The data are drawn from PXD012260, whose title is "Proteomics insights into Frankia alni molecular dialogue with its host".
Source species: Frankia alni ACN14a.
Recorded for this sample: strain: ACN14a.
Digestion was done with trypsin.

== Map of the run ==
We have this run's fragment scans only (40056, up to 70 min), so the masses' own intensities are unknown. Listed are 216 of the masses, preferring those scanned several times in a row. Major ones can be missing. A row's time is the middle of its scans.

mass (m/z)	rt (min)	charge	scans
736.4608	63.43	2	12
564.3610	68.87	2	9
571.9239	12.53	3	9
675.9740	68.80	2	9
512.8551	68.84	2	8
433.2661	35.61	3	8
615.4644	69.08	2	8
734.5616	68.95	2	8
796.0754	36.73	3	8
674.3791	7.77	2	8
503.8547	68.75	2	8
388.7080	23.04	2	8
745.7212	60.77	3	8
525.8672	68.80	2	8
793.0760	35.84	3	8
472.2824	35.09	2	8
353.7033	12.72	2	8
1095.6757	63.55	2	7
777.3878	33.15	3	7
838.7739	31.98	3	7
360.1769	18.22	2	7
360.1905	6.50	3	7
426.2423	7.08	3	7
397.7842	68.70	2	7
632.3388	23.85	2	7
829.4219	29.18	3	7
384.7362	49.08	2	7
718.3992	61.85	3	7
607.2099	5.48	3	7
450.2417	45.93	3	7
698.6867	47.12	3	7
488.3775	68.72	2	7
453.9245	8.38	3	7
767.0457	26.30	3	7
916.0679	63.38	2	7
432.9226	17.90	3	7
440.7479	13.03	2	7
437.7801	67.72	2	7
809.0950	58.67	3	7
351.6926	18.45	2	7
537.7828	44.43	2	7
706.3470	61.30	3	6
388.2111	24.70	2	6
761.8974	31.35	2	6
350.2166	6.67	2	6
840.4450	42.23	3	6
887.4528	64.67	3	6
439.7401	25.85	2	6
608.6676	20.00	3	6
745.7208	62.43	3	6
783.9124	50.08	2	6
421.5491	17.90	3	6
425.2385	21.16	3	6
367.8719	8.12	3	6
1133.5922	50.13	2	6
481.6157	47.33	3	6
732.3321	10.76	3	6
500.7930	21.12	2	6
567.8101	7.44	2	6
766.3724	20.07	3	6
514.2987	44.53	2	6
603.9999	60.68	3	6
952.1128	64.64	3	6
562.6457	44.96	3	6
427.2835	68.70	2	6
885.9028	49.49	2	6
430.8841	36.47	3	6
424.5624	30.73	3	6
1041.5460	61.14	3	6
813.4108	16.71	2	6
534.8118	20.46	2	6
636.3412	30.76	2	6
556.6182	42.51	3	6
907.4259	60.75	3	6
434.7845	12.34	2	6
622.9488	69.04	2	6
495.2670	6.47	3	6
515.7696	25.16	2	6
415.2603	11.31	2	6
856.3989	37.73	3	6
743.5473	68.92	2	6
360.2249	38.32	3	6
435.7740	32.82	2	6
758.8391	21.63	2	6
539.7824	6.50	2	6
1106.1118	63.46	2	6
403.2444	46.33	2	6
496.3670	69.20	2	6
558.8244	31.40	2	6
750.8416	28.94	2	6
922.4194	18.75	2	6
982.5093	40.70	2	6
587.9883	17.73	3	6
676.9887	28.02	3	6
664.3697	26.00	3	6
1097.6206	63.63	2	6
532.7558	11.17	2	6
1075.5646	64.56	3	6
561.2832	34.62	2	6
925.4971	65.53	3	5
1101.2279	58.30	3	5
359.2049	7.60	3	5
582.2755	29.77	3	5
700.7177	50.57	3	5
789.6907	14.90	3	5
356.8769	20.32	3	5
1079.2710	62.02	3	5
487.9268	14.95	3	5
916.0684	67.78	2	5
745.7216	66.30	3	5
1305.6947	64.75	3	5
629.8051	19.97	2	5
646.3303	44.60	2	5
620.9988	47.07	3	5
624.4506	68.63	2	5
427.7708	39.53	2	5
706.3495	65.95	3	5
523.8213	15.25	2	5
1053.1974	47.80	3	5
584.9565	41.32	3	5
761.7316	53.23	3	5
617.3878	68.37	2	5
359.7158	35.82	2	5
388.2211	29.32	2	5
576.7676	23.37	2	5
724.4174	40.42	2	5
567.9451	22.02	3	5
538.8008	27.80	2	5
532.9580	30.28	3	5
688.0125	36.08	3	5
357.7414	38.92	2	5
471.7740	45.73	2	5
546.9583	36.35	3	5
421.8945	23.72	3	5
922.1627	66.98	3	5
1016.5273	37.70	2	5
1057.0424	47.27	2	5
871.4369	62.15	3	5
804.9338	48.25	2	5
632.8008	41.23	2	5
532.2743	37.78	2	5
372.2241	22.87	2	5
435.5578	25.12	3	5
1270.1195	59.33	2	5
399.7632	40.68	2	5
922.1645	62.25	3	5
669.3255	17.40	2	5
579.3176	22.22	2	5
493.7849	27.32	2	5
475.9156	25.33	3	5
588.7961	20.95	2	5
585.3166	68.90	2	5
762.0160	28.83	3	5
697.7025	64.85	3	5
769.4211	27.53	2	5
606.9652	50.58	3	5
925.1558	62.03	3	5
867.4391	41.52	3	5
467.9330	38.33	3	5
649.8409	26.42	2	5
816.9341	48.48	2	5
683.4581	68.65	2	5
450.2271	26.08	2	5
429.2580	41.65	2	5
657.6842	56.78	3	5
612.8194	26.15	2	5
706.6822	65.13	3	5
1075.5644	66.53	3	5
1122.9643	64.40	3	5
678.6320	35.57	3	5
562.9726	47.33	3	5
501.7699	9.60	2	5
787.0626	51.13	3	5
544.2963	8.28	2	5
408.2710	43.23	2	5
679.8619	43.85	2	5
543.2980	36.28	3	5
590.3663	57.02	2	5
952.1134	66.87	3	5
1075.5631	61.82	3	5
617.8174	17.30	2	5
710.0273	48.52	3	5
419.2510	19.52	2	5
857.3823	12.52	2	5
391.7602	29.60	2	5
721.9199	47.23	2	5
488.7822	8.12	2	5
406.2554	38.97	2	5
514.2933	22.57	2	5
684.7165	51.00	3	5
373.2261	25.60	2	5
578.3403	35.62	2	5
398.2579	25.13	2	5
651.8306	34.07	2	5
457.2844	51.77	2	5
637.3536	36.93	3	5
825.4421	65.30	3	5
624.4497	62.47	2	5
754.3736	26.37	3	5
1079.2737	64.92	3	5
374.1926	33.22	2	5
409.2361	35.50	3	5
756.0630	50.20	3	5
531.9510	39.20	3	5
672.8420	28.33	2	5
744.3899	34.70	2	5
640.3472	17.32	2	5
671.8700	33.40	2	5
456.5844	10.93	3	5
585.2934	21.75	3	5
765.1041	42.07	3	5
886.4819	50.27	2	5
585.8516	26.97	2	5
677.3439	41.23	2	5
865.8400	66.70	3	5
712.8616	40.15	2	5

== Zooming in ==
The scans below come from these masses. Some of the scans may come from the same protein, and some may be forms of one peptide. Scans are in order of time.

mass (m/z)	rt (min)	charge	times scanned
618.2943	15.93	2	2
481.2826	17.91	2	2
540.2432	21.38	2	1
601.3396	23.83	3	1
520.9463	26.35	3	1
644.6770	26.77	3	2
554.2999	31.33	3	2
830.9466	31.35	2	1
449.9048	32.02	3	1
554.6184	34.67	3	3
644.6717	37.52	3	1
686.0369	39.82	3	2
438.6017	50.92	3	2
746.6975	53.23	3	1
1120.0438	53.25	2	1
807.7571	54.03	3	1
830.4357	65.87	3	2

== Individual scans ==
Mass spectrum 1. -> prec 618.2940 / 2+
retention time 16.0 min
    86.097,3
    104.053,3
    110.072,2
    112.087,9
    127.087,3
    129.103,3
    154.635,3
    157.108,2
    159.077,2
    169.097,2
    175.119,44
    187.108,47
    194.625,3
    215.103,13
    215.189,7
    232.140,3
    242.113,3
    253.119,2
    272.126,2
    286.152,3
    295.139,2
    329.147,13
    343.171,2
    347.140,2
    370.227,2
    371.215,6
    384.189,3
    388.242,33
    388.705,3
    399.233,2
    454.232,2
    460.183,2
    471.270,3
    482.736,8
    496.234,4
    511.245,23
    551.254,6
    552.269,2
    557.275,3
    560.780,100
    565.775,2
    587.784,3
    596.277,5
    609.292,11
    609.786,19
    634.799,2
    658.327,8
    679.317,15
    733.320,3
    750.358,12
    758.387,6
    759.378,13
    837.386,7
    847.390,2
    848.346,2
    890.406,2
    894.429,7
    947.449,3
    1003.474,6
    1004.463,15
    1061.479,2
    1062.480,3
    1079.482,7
Sequences that fit: {"DVGGMTTADGRR": "99%"}
Protein: Tyrosine specific protein phosphatase (FRAAL1993, Q0RP91)
Ion assignments: {"104.053": "imm(M)", "112.087": "imm(R-NH3)", "157.108": "y1-H2O", "175.119": "y1", "187.108": "a2", "215.103": "b2", "272.126": "b3", "329.147": "b4", "347.140": "internal GGMT", "371.215": "y3-NH3", "388.242": "y3", "388.705": "y7(2+)", "460.183": "b5", "482.736": "y9(2+)", "511.245": "y10(2+)", "552.269": "y11-NH3(2+)", "557.275": "y5-NH3", "560.780": "y11(2+)", "609.292": "precursor-H2O(2+)", "609.786": "precursor-NH3(2+)", "658.327": "y6-NH3", "733.320": "b8", "758.387": "y7-H2O", "759.378": "y7-NH3", "848.346": "b9", "1003.474": "y10-H2O", "1004.463": "y10-NH3", "1061.479": "b11", "1062.480": "b11 isotope"}

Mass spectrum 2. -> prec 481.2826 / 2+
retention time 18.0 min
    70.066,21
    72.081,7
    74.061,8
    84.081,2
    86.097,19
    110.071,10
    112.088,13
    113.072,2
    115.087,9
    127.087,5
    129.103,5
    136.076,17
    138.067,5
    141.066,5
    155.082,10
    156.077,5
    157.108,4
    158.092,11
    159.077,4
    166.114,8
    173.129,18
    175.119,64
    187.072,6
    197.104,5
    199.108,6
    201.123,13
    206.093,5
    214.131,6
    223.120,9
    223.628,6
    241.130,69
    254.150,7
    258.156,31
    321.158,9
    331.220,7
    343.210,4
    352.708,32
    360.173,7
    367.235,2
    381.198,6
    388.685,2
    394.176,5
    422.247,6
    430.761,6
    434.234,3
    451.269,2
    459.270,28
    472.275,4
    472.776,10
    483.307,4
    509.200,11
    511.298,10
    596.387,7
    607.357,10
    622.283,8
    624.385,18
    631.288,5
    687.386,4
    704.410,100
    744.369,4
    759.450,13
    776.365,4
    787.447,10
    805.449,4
Sequences that fit: {"TRPGVLYR": "99%"}
Protein: Tyrosine specific protein phosphatase (FRAAL1993, Q0RP91)
Ion assignments: {"70.066": "imm(P)", "72.081": "imm(V)", "74.061": "a1", "86.097": "imm(L/I)", "112.088": "imm(R-NH3)", "127.087": "internal PG-CO", "136.076": "imm(Y)", "155.082": "internal PG", "157.108": "y1-H2O", "158.092": "y1-NH3", "175.119": "y1", "241.130": "b2-NH3", "254.150": "internal PGV", "258.156": "b2", "321.158": "y2-NH3", "352.708": "y6(2+)", "367.235": "internal PGVL", "422.247": "y7-NH3(2+)", "430.761": "y7(2+)", "451.269": "y3", "472.275": "precursor-H2O(2+)", "483.307": "a5", "511.298": "b5", "596.387": "a6", "607.357": "y5", "624.385": "b6", "687.386": "y6-NH3", "704.410": "y6", "759.450": "a7", "787.447": "b7"}

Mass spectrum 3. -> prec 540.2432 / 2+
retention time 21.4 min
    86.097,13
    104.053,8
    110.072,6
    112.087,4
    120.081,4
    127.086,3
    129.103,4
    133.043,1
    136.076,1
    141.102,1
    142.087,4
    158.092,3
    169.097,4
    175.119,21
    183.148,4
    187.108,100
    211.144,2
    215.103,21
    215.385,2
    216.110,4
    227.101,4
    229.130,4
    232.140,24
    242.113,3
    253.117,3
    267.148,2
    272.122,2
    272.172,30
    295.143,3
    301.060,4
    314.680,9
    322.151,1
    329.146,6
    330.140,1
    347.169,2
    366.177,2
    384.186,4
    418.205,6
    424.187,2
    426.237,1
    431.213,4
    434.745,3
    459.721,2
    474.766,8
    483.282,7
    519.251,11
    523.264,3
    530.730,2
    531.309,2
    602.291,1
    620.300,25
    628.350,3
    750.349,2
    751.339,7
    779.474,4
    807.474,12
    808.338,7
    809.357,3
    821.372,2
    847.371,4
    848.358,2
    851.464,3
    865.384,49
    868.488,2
Relative to scan 1, the neutral mass is about 156.10 Da lighter. Shared peaks include that scan's b2, b3, b4 and y1. Shifted by that mass: scan 1's y3 to 232.140 (y2 here).
Sequences that fit: {"DVGGMTTADGR": "99%"}
Protein: Tyrosine specific protein phosphatase (FRAAL1993, Q0RP91)
Ion assignments: {"104.053": "imm(M)", "112.087": "imm(R-NH3)", "158.092": "y1-NH3", "175.119": "y1", "187.108": "a2", "215.103": "b2", "232.140": "y2", "272.122": "b3", "329.146": "b4", "330.140": "y3-NH3", "347.169": "y3", "418.205": "y4", "424.187": "y9-H2O(2+)", "519.251": "y5", "602.291": "y6-H2O", "620.300": "y6", "751.339": "y7", "847.371": "y9-H2O", "865.384": "y9"}

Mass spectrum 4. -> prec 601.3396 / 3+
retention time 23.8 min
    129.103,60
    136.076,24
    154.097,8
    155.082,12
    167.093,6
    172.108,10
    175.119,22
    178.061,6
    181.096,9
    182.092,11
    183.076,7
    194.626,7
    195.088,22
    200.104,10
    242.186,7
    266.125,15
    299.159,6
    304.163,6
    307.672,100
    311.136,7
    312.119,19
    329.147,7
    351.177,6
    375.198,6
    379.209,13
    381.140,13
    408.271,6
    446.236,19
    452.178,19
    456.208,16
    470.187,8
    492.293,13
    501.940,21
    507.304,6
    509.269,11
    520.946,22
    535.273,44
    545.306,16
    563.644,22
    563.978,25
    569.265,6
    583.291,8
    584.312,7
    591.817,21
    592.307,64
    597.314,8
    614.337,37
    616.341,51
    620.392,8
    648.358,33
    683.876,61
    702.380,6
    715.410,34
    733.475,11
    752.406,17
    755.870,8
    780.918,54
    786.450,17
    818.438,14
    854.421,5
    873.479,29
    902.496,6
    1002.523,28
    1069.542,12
Sequences that fit: {"LKGHALLPGVSDPERGR": "99%"}
Protein: Tyrosine specific protein phosphatase (FRAAL1993, Q0RP91)
Ion assignments: {"175.119": "y1", "194.626": "y3(2+)", "242.186": "b2", "266.125": "internal GHA", "299.159": "y5-NH3(2+)", "307.672": "y5(2+)", "379.209": "internal GHAL", "456.208": "internal PGVSD", "501.940": "y14(3+)", "507.304": "b5", "520.946": "y15(3+)", "535.273": "y10(2+)", "563.644": "y16(3+)", "563.978": "y16(3+) isotope", "591.817": "y11(2+)", "597.314": "y5-NH3", "614.337": "y5", "620.392": "b6", "648.358": "y12(2+)", "683.876": "y13(2+)", "733.475": "b7", "752.406": "y14(2+)", "780.918": "y15(2+)", "1069.542": "y10"}

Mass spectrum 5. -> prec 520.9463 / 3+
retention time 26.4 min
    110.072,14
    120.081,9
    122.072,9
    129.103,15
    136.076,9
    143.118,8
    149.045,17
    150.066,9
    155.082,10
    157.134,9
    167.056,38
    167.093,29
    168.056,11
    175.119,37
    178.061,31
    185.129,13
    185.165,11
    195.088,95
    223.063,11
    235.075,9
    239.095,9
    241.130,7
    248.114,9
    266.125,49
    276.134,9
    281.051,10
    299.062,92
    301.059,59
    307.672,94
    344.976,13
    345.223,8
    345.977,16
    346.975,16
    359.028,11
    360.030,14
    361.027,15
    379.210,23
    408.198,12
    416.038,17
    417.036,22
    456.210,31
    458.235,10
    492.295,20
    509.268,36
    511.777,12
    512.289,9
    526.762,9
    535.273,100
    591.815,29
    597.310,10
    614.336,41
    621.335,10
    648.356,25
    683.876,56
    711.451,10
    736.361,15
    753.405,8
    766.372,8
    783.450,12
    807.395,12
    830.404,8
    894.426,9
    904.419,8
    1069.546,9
Compared with scan 4, this peptide measures about 241.18 Da lighter. Recurring here: that scan's y1, y5, y5(2+), y10, y10(2+), y11(2+), y12(2+) and y13(2+). Moved by the same mass: scan 4's b5 to 266.125 (b3 here), b6 to 379.210 (b4 here), b7 to 492.295 (b5 here).
Sequences that fit: {"GHALLPGVSDPERGR": "99%"}
Protein: Tyrosine specific protein phosphatase (FRAAL1993, Q0RP91)
Ion assignments: {"110.072": "imm(H)", "155.082": "internal PG", "157.134": "internal AL-CO", "167.093": "a2", "175.119": "y1", "185.129": "internal AL", "195.088": "b2", "248.114": "b3-H2O", "266.125": "b3", "307.672": "y5(2+)", "379.210": "b4", "456.210": "internal PGVSD", "458.235": "y8(2+)", "492.295": "b5", "526.762": "y10-NH3(2+)", "535.273": "y10(2+)", "591.815": "y11(2+)", "597.310": "y5-NH3", "614.336": "y5", "648.356": "y12(2+)", "683.876": "y13(2+)", "1069.546": "y10"}

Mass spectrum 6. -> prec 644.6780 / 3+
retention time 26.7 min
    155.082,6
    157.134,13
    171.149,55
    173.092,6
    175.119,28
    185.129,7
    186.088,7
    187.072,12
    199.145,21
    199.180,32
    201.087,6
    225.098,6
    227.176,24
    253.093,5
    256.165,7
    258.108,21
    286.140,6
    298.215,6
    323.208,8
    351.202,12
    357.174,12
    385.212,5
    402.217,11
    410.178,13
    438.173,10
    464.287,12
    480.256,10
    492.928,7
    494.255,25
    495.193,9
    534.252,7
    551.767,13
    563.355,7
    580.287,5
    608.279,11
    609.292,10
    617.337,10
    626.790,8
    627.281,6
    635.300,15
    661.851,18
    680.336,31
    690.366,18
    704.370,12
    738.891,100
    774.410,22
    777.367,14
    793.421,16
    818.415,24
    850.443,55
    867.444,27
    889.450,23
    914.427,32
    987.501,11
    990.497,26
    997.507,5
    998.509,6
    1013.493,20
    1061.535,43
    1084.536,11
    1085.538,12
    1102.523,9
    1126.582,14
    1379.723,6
Sequences that fit: {"VVGEAPGPVLVHC(+57.02)AAGKDR": "99%"}
Protein: Tyrosine specific protein phosphatase (FRAAL1993, Q0RP91)
Ion assignments: {"171.149": "a2", "175.119": "y1", "199.145": "b2", "256.165": "b3", "258.108": "internal GEA", "286.140": "internal VGE", "351.202": "internal PGPV", "357.174": "internal VGEA", "385.212": "b4", "464.287": "internal PGPVL", "563.355": "internal PGPVLV", "617.337": "y6", "661.851": "y12(2+)", "690.366": "y13(2+)", "738.891": "y14(2+)", "774.410": "y15(2+)", "777.367": "y7", "867.444": "y17(2+)", "914.427": "y8", "1013.493": "y9", "1126.582": "y10", "1379.723": "y13"}

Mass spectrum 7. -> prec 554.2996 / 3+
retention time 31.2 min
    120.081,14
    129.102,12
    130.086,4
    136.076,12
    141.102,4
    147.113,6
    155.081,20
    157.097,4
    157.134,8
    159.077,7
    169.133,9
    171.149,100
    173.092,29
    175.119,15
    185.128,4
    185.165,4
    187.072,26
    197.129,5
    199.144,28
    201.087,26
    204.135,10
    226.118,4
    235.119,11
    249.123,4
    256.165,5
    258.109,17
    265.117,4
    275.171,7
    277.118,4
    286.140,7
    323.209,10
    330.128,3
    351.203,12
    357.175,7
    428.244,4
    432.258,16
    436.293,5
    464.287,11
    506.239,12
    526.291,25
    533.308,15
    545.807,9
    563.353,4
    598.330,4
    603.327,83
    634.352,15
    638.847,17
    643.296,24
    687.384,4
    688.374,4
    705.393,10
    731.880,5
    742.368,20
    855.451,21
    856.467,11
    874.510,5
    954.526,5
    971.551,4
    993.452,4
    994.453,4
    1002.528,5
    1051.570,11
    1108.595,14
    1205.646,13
Compared with scan 6, this peptide measures about 271.14 Da lighter. Recurring here: that scan's b2 and b3. Moved by the same mass, divided by the ion's charge: that scan's y7 to 506.239 (y5 here), y8 to 643.296 (y6 here), y9 to 742.368 (y7 here), y10 to 855.451 (y8 here), y12(2+) to 526.291 (y10(2+) here).
Sequences that fit: {"VVGEAPGPVLVHC(+57.02)AAGK": "99%"}
Protein: Tyrosine specific protein phosphatase (FRAAL1993, Q0RP91)
Ion assignments: {"129.102": "y1-H2O", "130.086": "y1-NH3", "147.113": "y1", "155.081": "internal PG", "157.097": "internal VG", "159.077": "internal GE-CO", "169.133": "internal PV-CO", "171.149": "a2", "173.092": "internal EA-CO", "187.072": "internal GE", "197.129": "internal PV", "199.144": "b2", "201.087": "internal EA", "204.135": "y2", "226.118": "internal APG", "256.165": "b3", "258.109": "internal GEA", "275.171": "y3", "286.140": "internal VGE", "351.203": "internal PGPV", "357.175": "internal VGEA", "464.287": "internal PGPVL", "506.239": "y5", "526.291": "y10(2+)", "563.353": "internal PGPVLV", "603.327": "y12(2+)", "638.847": "y13(2+)", "643.296": "y6", "731.880": "y15(2+)", "742.368": "y7", "855.451": "y8", "954.526": "y9", "1051.570": "y10", "1108.595": "y11", "1205.646": "y12"}

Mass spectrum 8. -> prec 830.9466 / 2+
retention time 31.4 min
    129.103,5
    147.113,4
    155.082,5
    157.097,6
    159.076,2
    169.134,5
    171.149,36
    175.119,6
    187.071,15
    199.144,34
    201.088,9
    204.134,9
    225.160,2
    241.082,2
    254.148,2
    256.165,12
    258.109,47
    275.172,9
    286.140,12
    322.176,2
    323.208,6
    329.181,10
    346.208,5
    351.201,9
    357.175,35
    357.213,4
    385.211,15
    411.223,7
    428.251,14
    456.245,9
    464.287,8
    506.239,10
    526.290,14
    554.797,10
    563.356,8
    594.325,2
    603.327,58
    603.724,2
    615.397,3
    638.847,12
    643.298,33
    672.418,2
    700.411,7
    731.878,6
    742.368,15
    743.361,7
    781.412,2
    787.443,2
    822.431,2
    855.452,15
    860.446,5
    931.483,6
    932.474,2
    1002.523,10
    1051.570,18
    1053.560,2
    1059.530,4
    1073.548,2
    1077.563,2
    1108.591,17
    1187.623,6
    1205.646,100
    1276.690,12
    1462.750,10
The same neutral mass as scan 7, at another charge and at about the same time. Recurring here: that scan's y8, y10, y10(2+), y11, y12, y12(2+), y13(2+) and y15(2+).
Sequences that fit: {"VVGEAPGPVLVHC(+57.02)AAGK": "99%"}
Protein: Tyrosine specific protein phosphatase (FRAAL1993, Q0RP91)
Ion assignments: {"129.103": "y1-H2O", "147.113": "y1", "155.082": "internal PG", "157.097": "internal VG", "159.076": "internal GE-CO", "171.149": "a2", "187.071": "internal GE", "199.144": "b2", "201.088": "internal EA", "204.134": "y2", "254.148": "internal GPV", "256.165": "b3", "258.109": "internal GEA", "275.172": "y3", "286.140": "internal VGE", "329.181": "y4-NH3", "346.208": "y4", "351.201": "internal PGPV", "357.175": "internal VGEA", "357.213": "a4", "385.211": "b4", "428.251": "a5", "456.245": "b5", "464.287": "internal PGPVL", "506.239": "y5", "526.290": "y10(2+)", "554.797": "y11(2+)", "563.356": "internal PGPVLV", "603.327": "y12(2+)", "638.847": "y13(2+)", "643.298": "y6", "731.878": "y15(2+)", "742.368": "y7", "781.412": "y16(2+)", "822.431": "precursor-NH3(2+)", "855.452": "y8", "1051.570": "y10", "1108.591": "y11", "1205.646": "y12", "1276.690": "y13", "1462.750": "y15"}

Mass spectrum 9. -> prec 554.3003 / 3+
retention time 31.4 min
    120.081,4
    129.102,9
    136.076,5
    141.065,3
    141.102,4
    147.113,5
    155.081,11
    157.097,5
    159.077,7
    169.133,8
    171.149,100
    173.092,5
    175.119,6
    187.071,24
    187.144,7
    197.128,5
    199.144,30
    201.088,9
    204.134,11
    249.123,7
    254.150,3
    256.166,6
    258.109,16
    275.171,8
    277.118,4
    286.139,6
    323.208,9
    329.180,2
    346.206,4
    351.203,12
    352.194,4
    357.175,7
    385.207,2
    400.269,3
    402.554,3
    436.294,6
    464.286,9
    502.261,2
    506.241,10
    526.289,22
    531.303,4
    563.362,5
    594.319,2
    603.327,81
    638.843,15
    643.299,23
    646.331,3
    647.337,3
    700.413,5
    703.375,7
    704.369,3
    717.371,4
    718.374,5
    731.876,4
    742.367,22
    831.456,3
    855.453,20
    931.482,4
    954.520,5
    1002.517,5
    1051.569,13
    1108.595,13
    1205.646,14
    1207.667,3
Same neutral mass as scan 8, at another charge and at about the same time. Recurring here: that scan's y8, y10, y10(2+), y11, y12, y12(2+), y13(2+) and y15(2+).
Sequences that fit: {"VVGEAPGPVLVHC(+57.02)AAGK": "99%"}
Protein: Tyrosine specific protein phosphatase (FRAAL1993, Q0RP91)
Ion assignments: {"129.102": "y1-H2O", "147.113": "y1", "155.081": "internal PG", "157.097": "internal VG", "159.077": "internal GE-CO", "169.133": "internal PV-CO", "171.149": "a2", "173.092": "internal EA-CO", "187.071": "internal GE", "197.128": "internal PV", "199.144": "b2", "201.088": "internal EA", "204.134": "y2", "254.150": "internal GPV", "256.166": "b3", "258.109": "internal GEA", "275.171": "y3", "286.139": "internal VGE", "329.180": "y4-NH3", "346.206": "y4", "351.203": "internal PGPV", "357.175": "internal VGEA", "385.207": "b4", "464.286": "internal PGPVL", "506.241": "y5", "526.289": "y10(2+)", "603.327": "y12(2+)", "638.843": "y13(2+)", "643.299": "y6", "703.375": "y14(2+)", "731.876": "y15(2+)", "742.367": "y7", "855.453": "y8", "954.520": "y9", "1051.569": "y10", "1108.595": "y11", "1205.646": "y12"}

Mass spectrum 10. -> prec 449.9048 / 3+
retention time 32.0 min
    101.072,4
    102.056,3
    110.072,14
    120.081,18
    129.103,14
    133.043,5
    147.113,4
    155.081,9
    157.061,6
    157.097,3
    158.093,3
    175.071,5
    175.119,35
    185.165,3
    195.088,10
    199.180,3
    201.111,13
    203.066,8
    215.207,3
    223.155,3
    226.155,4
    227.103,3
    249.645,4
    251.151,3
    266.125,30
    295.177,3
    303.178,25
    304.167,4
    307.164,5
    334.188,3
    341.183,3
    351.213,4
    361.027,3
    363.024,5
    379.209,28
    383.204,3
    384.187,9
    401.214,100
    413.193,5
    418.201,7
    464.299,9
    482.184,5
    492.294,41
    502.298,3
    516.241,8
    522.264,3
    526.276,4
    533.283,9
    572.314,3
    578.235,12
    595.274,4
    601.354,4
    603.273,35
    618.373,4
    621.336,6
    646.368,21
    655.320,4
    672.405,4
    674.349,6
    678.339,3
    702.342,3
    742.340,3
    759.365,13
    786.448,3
Compared with scan 5, this peptide measures about 213.12 Da lighter. The peaks in common include scan 5's b2, b3, b4, b5 and y1. Shifted by that mass, divided by the ion's charge: scan 5's y5 to 401.214 (y3 here), y5(2+) to 201.111 (y3(2+) here).
Sequences that fit: {"GHALLPGVSDPER": "99%"}
Protein: Tyrosine specific protein phosphatase (FRAAL1993, Q0RP91)
Ion assignments: {"102.056": "imm(E)", "110.072": "imm(H)", "129.103": "internal GV-CO", "155.081": "internal PG", "157.097": "internal GV", "158.093": "y1-NH3", "175.071": "internal SD-CO", "175.119": "y1", "195.088": "b2", "201.111": "y3(2+)", "203.066": "internal SD", "227.103": "internal PE", "266.125": "b3", "295.177": "b6(2+)", "341.183": "internal PGVS", "351.213": "a4", "379.209": "b4", "383.204": "y3-H2O", "384.187": "y3-NH3", "401.214": "y3", "464.299": "a5", "492.294": "b5", "516.241": "y4", "533.283": "y10-NH3(2+)", "603.273": "y5", "618.373": "a7", "646.368": "b7", "702.342": "y6", "742.340": "y7-NH3", "759.365": "y7"}

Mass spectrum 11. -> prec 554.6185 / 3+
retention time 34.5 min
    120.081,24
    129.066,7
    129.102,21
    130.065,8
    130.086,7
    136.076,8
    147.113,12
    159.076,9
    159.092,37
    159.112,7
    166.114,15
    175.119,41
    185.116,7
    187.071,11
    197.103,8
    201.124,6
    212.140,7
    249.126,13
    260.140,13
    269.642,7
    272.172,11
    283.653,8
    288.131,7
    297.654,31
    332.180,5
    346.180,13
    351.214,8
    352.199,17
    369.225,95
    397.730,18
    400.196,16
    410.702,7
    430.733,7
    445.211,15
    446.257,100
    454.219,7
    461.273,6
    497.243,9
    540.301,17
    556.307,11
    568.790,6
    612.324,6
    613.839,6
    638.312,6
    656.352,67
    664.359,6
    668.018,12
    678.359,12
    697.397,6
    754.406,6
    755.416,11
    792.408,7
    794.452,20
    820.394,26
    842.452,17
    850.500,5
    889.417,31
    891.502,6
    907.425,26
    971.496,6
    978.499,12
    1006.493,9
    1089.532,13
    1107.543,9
Sequences that fit: {"AGDRPPPESVTWPPR": "99%"}
Protein: Tyrosine specific protein phosphatase (FRAAL1993, Q0RP91)
Ion assignments: {"129.066": "b2", "159.092": "imm(W)", "175.119": "y1", "185.116": "y3(2+)", "201.124": "internal VT", "249.126": "b5(2+)", "269.642": "y4-NH3(2+)", "272.172": "y2", "297.654": "b6(2+)", "346.180": "b7(2+)", "351.214": "y3-H2O", "352.199": "y3-NH3", "369.225": "y3", "400.196": "b4", "410.702": "b8(2+)", "445.211": "b9-H2O(2+)", "454.219": "b9(2+)", "497.243": "b5", "638.312": "b12-H2O(2+)", "656.352": "y5", "755.416": "y6", "820.394": "b8", "842.452": "y7", "889.417": "b9-H2O", "907.425": "b9", "971.496": "y8", "978.499": "a10", "1006.493": "b10", "1089.532": "b11-H2O", "1107.543": "b11"}

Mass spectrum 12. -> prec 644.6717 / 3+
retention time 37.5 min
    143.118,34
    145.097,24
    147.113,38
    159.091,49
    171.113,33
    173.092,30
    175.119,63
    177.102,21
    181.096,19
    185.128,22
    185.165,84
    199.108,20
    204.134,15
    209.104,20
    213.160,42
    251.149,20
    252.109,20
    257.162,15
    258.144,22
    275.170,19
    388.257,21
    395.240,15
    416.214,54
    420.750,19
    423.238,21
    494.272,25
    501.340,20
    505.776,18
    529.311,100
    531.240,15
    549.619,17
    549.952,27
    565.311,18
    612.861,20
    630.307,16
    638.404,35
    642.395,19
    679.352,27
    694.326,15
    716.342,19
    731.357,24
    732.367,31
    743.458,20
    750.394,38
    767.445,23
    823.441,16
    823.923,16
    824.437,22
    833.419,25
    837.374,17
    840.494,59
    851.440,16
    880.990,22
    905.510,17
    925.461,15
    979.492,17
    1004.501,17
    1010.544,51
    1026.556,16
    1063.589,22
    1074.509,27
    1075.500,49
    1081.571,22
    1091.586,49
Sequences that fit: {"TAIHAAGGATAGWEHLIQK": "99%"}
Protein: Uncharacterized protein (FRAAL2226, Q0RNL1)
Ion assignments: {"145.097": "a2", "147.113": "y1", "159.091": "imm(W)", "173.092": "b2", "257.162": "y2-H2O", "258.144": "y2-NH3", "275.170": "y2", "388.257": "y3", "395.240": "a4", "423.238": "b4", "494.272": "b5", "501.340": "y4", "505.776": "y8(2+)", "549.619": "y16(3+)", "549.952": "y16(3+) isotope", "565.311": "b6", "638.404": "y5", "679.352": "b8", "716.342": "b15(2+)", "750.394": "b9", "767.445": "y6", "823.441": "a10", "823.923": "y16(2+)", "833.419": "b10-H2O", "851.440": "b10", "979.492": "b12", "1010.544": "y8", "1081.571": "y9"}
Another precursor seems to contribute: IVDDITVDPDGK, 2+, precursor 643.83. Ions: y2 204.134, b2 213.160, y4 416.214, y5 531.240, y6 630.307, y7 731.357

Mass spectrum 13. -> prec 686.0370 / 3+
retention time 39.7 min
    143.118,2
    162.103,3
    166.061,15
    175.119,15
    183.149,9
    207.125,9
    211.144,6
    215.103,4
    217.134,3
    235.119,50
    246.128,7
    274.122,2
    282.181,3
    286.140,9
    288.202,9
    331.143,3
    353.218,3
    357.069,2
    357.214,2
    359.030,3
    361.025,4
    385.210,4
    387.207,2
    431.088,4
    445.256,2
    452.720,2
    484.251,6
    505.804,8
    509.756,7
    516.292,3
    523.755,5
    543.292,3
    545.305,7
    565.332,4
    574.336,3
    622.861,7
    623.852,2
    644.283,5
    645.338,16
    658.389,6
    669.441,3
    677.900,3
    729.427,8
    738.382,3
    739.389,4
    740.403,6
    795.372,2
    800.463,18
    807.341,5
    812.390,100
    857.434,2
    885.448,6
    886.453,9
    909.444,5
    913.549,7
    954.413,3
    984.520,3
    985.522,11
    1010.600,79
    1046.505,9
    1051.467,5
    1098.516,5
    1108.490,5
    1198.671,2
Sequences that fit: {"SAVERGPDPHPLAALGAEIR": "99%"}
Protein: Tyrosine specific protein phosphatase (FRAAL1993, Q0RP91)
Ion assignments: {"175.119": "y1", "183.149": "internal PL-CO", "207.125": "internal PH-CO", "211.144": "internal PL", "235.119": "internal PH", "282.181": "internal PLA", "288.202": "y2", "353.218": "internal PLAA", "445.256": "internal PHPL", "505.804": "y10(2+)", "516.292": "internal PHPLA", "523.755": "b10(2+)", "543.292": "b5", "545.305": "y5", "565.332": "y11-H2O(2+)", "574.336": "y11(2+)", "622.861": "y12(2+)", "658.389": "y6", "729.427": "y7", "800.463": "y8", "812.390": "b8", "909.444": "b9", "913.549": "y9", "1010.600": "y10", "1046.505": "b10"}

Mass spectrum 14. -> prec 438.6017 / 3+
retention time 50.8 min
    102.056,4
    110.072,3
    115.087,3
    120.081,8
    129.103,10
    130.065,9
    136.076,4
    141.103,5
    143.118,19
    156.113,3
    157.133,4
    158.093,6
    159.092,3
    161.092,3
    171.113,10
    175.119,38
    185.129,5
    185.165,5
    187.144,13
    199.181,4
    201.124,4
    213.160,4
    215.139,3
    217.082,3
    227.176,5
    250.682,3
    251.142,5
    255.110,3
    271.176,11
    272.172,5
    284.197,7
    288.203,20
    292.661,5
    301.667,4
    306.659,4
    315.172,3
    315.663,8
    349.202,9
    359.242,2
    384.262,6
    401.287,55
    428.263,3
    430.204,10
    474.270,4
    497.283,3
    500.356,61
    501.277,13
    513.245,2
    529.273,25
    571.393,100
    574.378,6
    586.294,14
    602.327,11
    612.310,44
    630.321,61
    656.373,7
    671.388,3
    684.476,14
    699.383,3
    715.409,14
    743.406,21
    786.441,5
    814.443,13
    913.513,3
Sequences that fit: {"DRTGVTIAVLLR": "99%"}
Protein: Tyrosine specific protein phosphatase (FRAAL1993, Q0RP91)
Ion assignments: {"143.118": "internal AV-CO", "157.133": "internal IA-CO", "158.093": "y1-NH3", "171.113": "internal AV", "175.119": "y1", "185.129": "internal IA", "185.165": "internal VL-CO", "187.144": "internal TI-CO", "199.181": "internal LL-CO", "201.124": "internal VT", "213.160": "internal VL", "215.139": "internal TI", "227.176": "internal LL", "250.682": "y4(2+)", "255.110": "b2-NH3", "271.176": "y2-NH3", "284.197": "internal IAV", "288.203": "y2", "306.659": "b6-H2O(2+)", "315.663": "b6(2+)", "384.262": "y3-NH3", "401.287": "y3", "430.204": "b4", "500.356": "y4", "501.277": "a5", "529.273": "b5", "571.393": "y5", "602.327": "a6", "612.310": "b6-H2O", "630.321": "b6", "684.476": "y6", "715.409": "a7", "743.406": "b7", "814.443": "b8", "913.513": "b9"}

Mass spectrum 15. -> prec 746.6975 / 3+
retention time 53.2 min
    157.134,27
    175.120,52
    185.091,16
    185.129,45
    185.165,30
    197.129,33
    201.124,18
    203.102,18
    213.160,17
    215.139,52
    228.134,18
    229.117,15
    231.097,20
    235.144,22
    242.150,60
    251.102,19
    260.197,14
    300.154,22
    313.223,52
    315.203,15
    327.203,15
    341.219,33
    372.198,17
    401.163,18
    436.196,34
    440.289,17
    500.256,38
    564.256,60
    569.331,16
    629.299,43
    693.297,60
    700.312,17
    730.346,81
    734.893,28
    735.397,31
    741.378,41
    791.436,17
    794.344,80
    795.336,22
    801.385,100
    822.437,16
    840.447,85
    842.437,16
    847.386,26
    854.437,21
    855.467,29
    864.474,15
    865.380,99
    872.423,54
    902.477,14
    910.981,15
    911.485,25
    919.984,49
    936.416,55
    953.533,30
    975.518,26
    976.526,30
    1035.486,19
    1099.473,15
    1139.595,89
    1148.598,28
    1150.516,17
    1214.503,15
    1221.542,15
Sequences that fit: {"LAGVVEGDVLADYAATEQNM(+15.99)R": "99%"}
Protein: Tyrosine specific protein phosphatase (FRAAL1993, Q0RP91)
Ion assignments: {"157.134": "a2", "175.120": "y1", "185.129": "b2", "185.165": "internal VL-CO", "201.124": "internal VE-CO", "203.102": "internal TE-CO", "213.160": "internal VL", "228.134": "internal AGV", "229.117": "internal VE", "231.097": "internal TE", "242.150": "b3", "300.154": "internal LAD", "313.223": "a4", "327.203": "internal AGVV", "341.219": "b4", "372.198": "y3-CH4SO", "436.196": "y3", "440.289": "b5", "500.256": "y4-CH4SO", "564.256": "y4", "569.331": "b6", "629.299": "y5-CH4SO", "693.297": "y5", "730.346": "y6-CH4SO", "741.378": "b8", "794.344": "y6", "801.385": "y7-CH4SO", "822.437": "b9-H2O", "840.447": "b9", "847.386": "y7-H2O", "865.380": "y7", "872.423": "y8-CH4SO", "936.416": "y8", "953.533": "b10", "1035.486": "y9-CH4SO", "1099.473": "y9", "1139.595": "b12", "1150.516": "y10-CH4SO", "1214.503": "y10", "1221.542": "y11-CH4SO"}

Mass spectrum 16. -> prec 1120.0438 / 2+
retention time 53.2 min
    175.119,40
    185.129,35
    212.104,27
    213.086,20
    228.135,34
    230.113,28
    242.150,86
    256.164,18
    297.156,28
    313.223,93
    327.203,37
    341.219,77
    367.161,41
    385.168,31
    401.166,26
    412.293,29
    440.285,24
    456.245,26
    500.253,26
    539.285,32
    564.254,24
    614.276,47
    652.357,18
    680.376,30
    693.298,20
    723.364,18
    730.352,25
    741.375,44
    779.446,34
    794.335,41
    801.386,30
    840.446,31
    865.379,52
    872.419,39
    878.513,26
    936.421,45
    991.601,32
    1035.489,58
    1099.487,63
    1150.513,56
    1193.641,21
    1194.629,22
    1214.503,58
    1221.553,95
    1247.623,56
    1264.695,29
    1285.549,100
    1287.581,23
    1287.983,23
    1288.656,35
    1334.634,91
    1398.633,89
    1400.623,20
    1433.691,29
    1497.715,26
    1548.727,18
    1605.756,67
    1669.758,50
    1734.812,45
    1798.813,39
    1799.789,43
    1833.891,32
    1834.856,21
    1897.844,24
Sequences that fit: {"LAGVVEGDVLADYAATEQNM(+15.99)R isolated at M+1": "99%"}
Protein: Tyrosine specific protein phosphatase (FRAAL1993, Q0RP91)
Ion assignments: {"175.119": "y1", "185.129": "b2", "228.135": "internal AGV", "242.150": "b3", "256.164": "internal GVV", "313.223": "a4", "327.203": "internal AGVV", "341.219": "b4", "401.166": "internal VEGD", "412.293": "a5", "440.285": "b5", "564.254": "y4", "693.298": "y5", "723.364": "b8-H2O", "730.352": "y6-CH4SO", "741.375": "b8", "794.335": "y6", "801.386": "y7-CH4SO", "840.446": "b9", "865.379": "y7", "872.419": "y8-CH4SO", "936.421": "y8", "1035.489": "y9-CH4SO", "1099.487": "y9", "1150.513": "y10-CH4SO", "1214.503": "y10", "1221.553": "y11-CH4SO", "1285.549": "y11", "1334.634": "y12-CH4SO", "1398.633": "y12", "1497.715": "y13", "1548.727": "y14-CH4SO", "1605.756": "y15-CH4SO", "1669.758": "y15", "1798.813": "y16", "1897.844": "y17"}

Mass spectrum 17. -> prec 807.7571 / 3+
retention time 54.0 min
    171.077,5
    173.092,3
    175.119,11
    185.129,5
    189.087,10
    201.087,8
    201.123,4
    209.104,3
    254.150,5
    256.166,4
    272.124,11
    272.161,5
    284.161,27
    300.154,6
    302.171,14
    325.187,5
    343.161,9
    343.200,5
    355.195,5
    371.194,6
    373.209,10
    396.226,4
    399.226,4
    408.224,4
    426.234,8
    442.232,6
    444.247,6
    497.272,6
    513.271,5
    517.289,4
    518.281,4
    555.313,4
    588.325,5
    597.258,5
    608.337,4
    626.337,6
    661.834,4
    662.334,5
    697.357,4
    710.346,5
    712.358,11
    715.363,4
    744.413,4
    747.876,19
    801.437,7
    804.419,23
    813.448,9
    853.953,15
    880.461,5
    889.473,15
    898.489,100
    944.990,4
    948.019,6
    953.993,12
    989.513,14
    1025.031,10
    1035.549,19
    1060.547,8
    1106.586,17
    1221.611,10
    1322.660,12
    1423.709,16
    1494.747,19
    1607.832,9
Sequences that fit: {"TSLAAAEAVIATTDAHPGGVAGWVR": "99%"}
Protein: Tyrosine specific protein phosphatase (FRAAL1993, Q0RP91)
Ion assignments: {"171.077": "b2-H2O", "173.092": "internal AT", "175.119": "y1", "185.129": "internal LA", "189.087": "b2", "201.087": "internal AE", "201.123": "internal SL", "209.104": "internal AH", "254.150": "internal SLA-H2O", "256.166": "internal LAA", "272.124": "internal AAE", "272.161": "internal SLA", "284.161": "b3-H2O", "300.154": "internal EAV", "302.171": "b3", "343.161": "internal AAAE", "343.200": "internal SLAA", "355.195": "b4-H2O", "371.194": "internal AEAV", "373.209": "b4", "426.234": "b5-H2O", "444.247": "b5", "497.272": "b6-H2O", "517.289": "y4", "518.281": "y10(2+)", "588.325": "y5", "661.834": "y13(2+)", "662.334": "y13(2+) isotope", "697.357": "b8-H2O", "712.358": "y14(2+)", "715.363": "b8", "744.413": "y7", "747.876": "y15(2+)", "801.437": "y8", "804.419": "y16(2+)", "853.953": "y17(2+)", "880.461": "y18-H2O(2+)", "889.473": "y18(2+)", "898.489": "y9", "944.990": "y19-H2O(2+)", "953.993": "y19(2+)", "989.513": "y20(2+)", "1025.031": "y21(2+)", "1035.549": "y10", "1060.547": "y22(2+)", "1106.586": "y11", "1221.611": "y12", "1322.660": "y13", "1423.709": "y14", "1494.747": "y15", "1607.832": "y16"}

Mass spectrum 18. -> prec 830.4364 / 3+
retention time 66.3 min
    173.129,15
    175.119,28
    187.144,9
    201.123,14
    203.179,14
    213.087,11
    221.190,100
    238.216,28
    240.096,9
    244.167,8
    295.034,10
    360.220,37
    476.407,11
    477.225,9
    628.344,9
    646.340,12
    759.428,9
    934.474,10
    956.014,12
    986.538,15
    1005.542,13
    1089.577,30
Sequences that fit: unknown

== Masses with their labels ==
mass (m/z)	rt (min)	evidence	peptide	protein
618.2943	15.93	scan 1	DVGGMTTADGRR	Tyrosine specific protein phosphatase (Q0RP91)
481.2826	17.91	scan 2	TRPGVLYR	Tyrosine specific protein phosphatase (Q0RP91)
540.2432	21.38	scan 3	DVGGMTTADGR	Tyrosine specific protein phosphatase (Q0RP91)
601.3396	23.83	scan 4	LKGHALLPGVSDPERGR	Tyrosine specific protein phosphatase (Q0RP91)
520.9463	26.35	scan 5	GHALLPGVSDPERGR	Tyrosine specific protein phosphatase (Q0RP91)
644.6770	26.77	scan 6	VVGEAPGPVLVHC(+57.02)AAGKDR	Tyrosine specific protein phosphatase (Q0RP91)
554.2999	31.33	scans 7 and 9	VVGEAPGPVLVHC(+57.02)AAGK	Tyrosine specific protein phosphatase (Q0RP91)
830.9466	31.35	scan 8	VVGEAPGPVLVHC(+57.02)AAGK	Tyrosine specific protein phosphatase (Q0RP91)
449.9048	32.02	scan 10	GHALLPGVSDPER	Tyrosine specific protein phosphatase (Q0RP91)
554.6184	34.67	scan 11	AGDRPPPESVTWPPR	Tyrosine specific protein phosphatase (Q0RP91)
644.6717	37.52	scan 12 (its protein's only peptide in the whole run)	TAIHAAGGATAGWEHLIQK	Uncharacterized protein (Q0RNL1) (rests on one peptide)
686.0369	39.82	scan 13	SAVERGPDPHPLAALGAEIR	Tyrosine specific protein phosphatase (Q0RP91)
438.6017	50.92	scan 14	DRTGVTIAVLLR	Tyrosine specific protein phosphatase (Q0RP91)
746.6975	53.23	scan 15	LAGVVEGDVLADYAATEQNM(+15.99)R	Tyrosine specific protein phosphatase (Q0RP91)
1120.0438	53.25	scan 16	LAGVVEGDVLADYAATEQNM(+15.99)R isolated at M+1	Tyrosine specific protein phosphatase (Q0RP91)
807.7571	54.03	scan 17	TSLAAAEAVIATTDAHPGGVAGWVR	Tyrosine specific protein phosphatase (Q0RP91)
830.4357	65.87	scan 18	unknown	-

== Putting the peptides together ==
- Scans 1, 2, 3, 4, 5, 6, 7, 8, 9, 10, 11, 13, 14, 15, 16 and 17: 13 peptides of Tyrosine specific protein phosphatase (FRAAL1993, Q0RP91). These scans cover residues 35-54, 60-74, 81-100, 146-195, 201-217 and 222-246 of its 264 residues.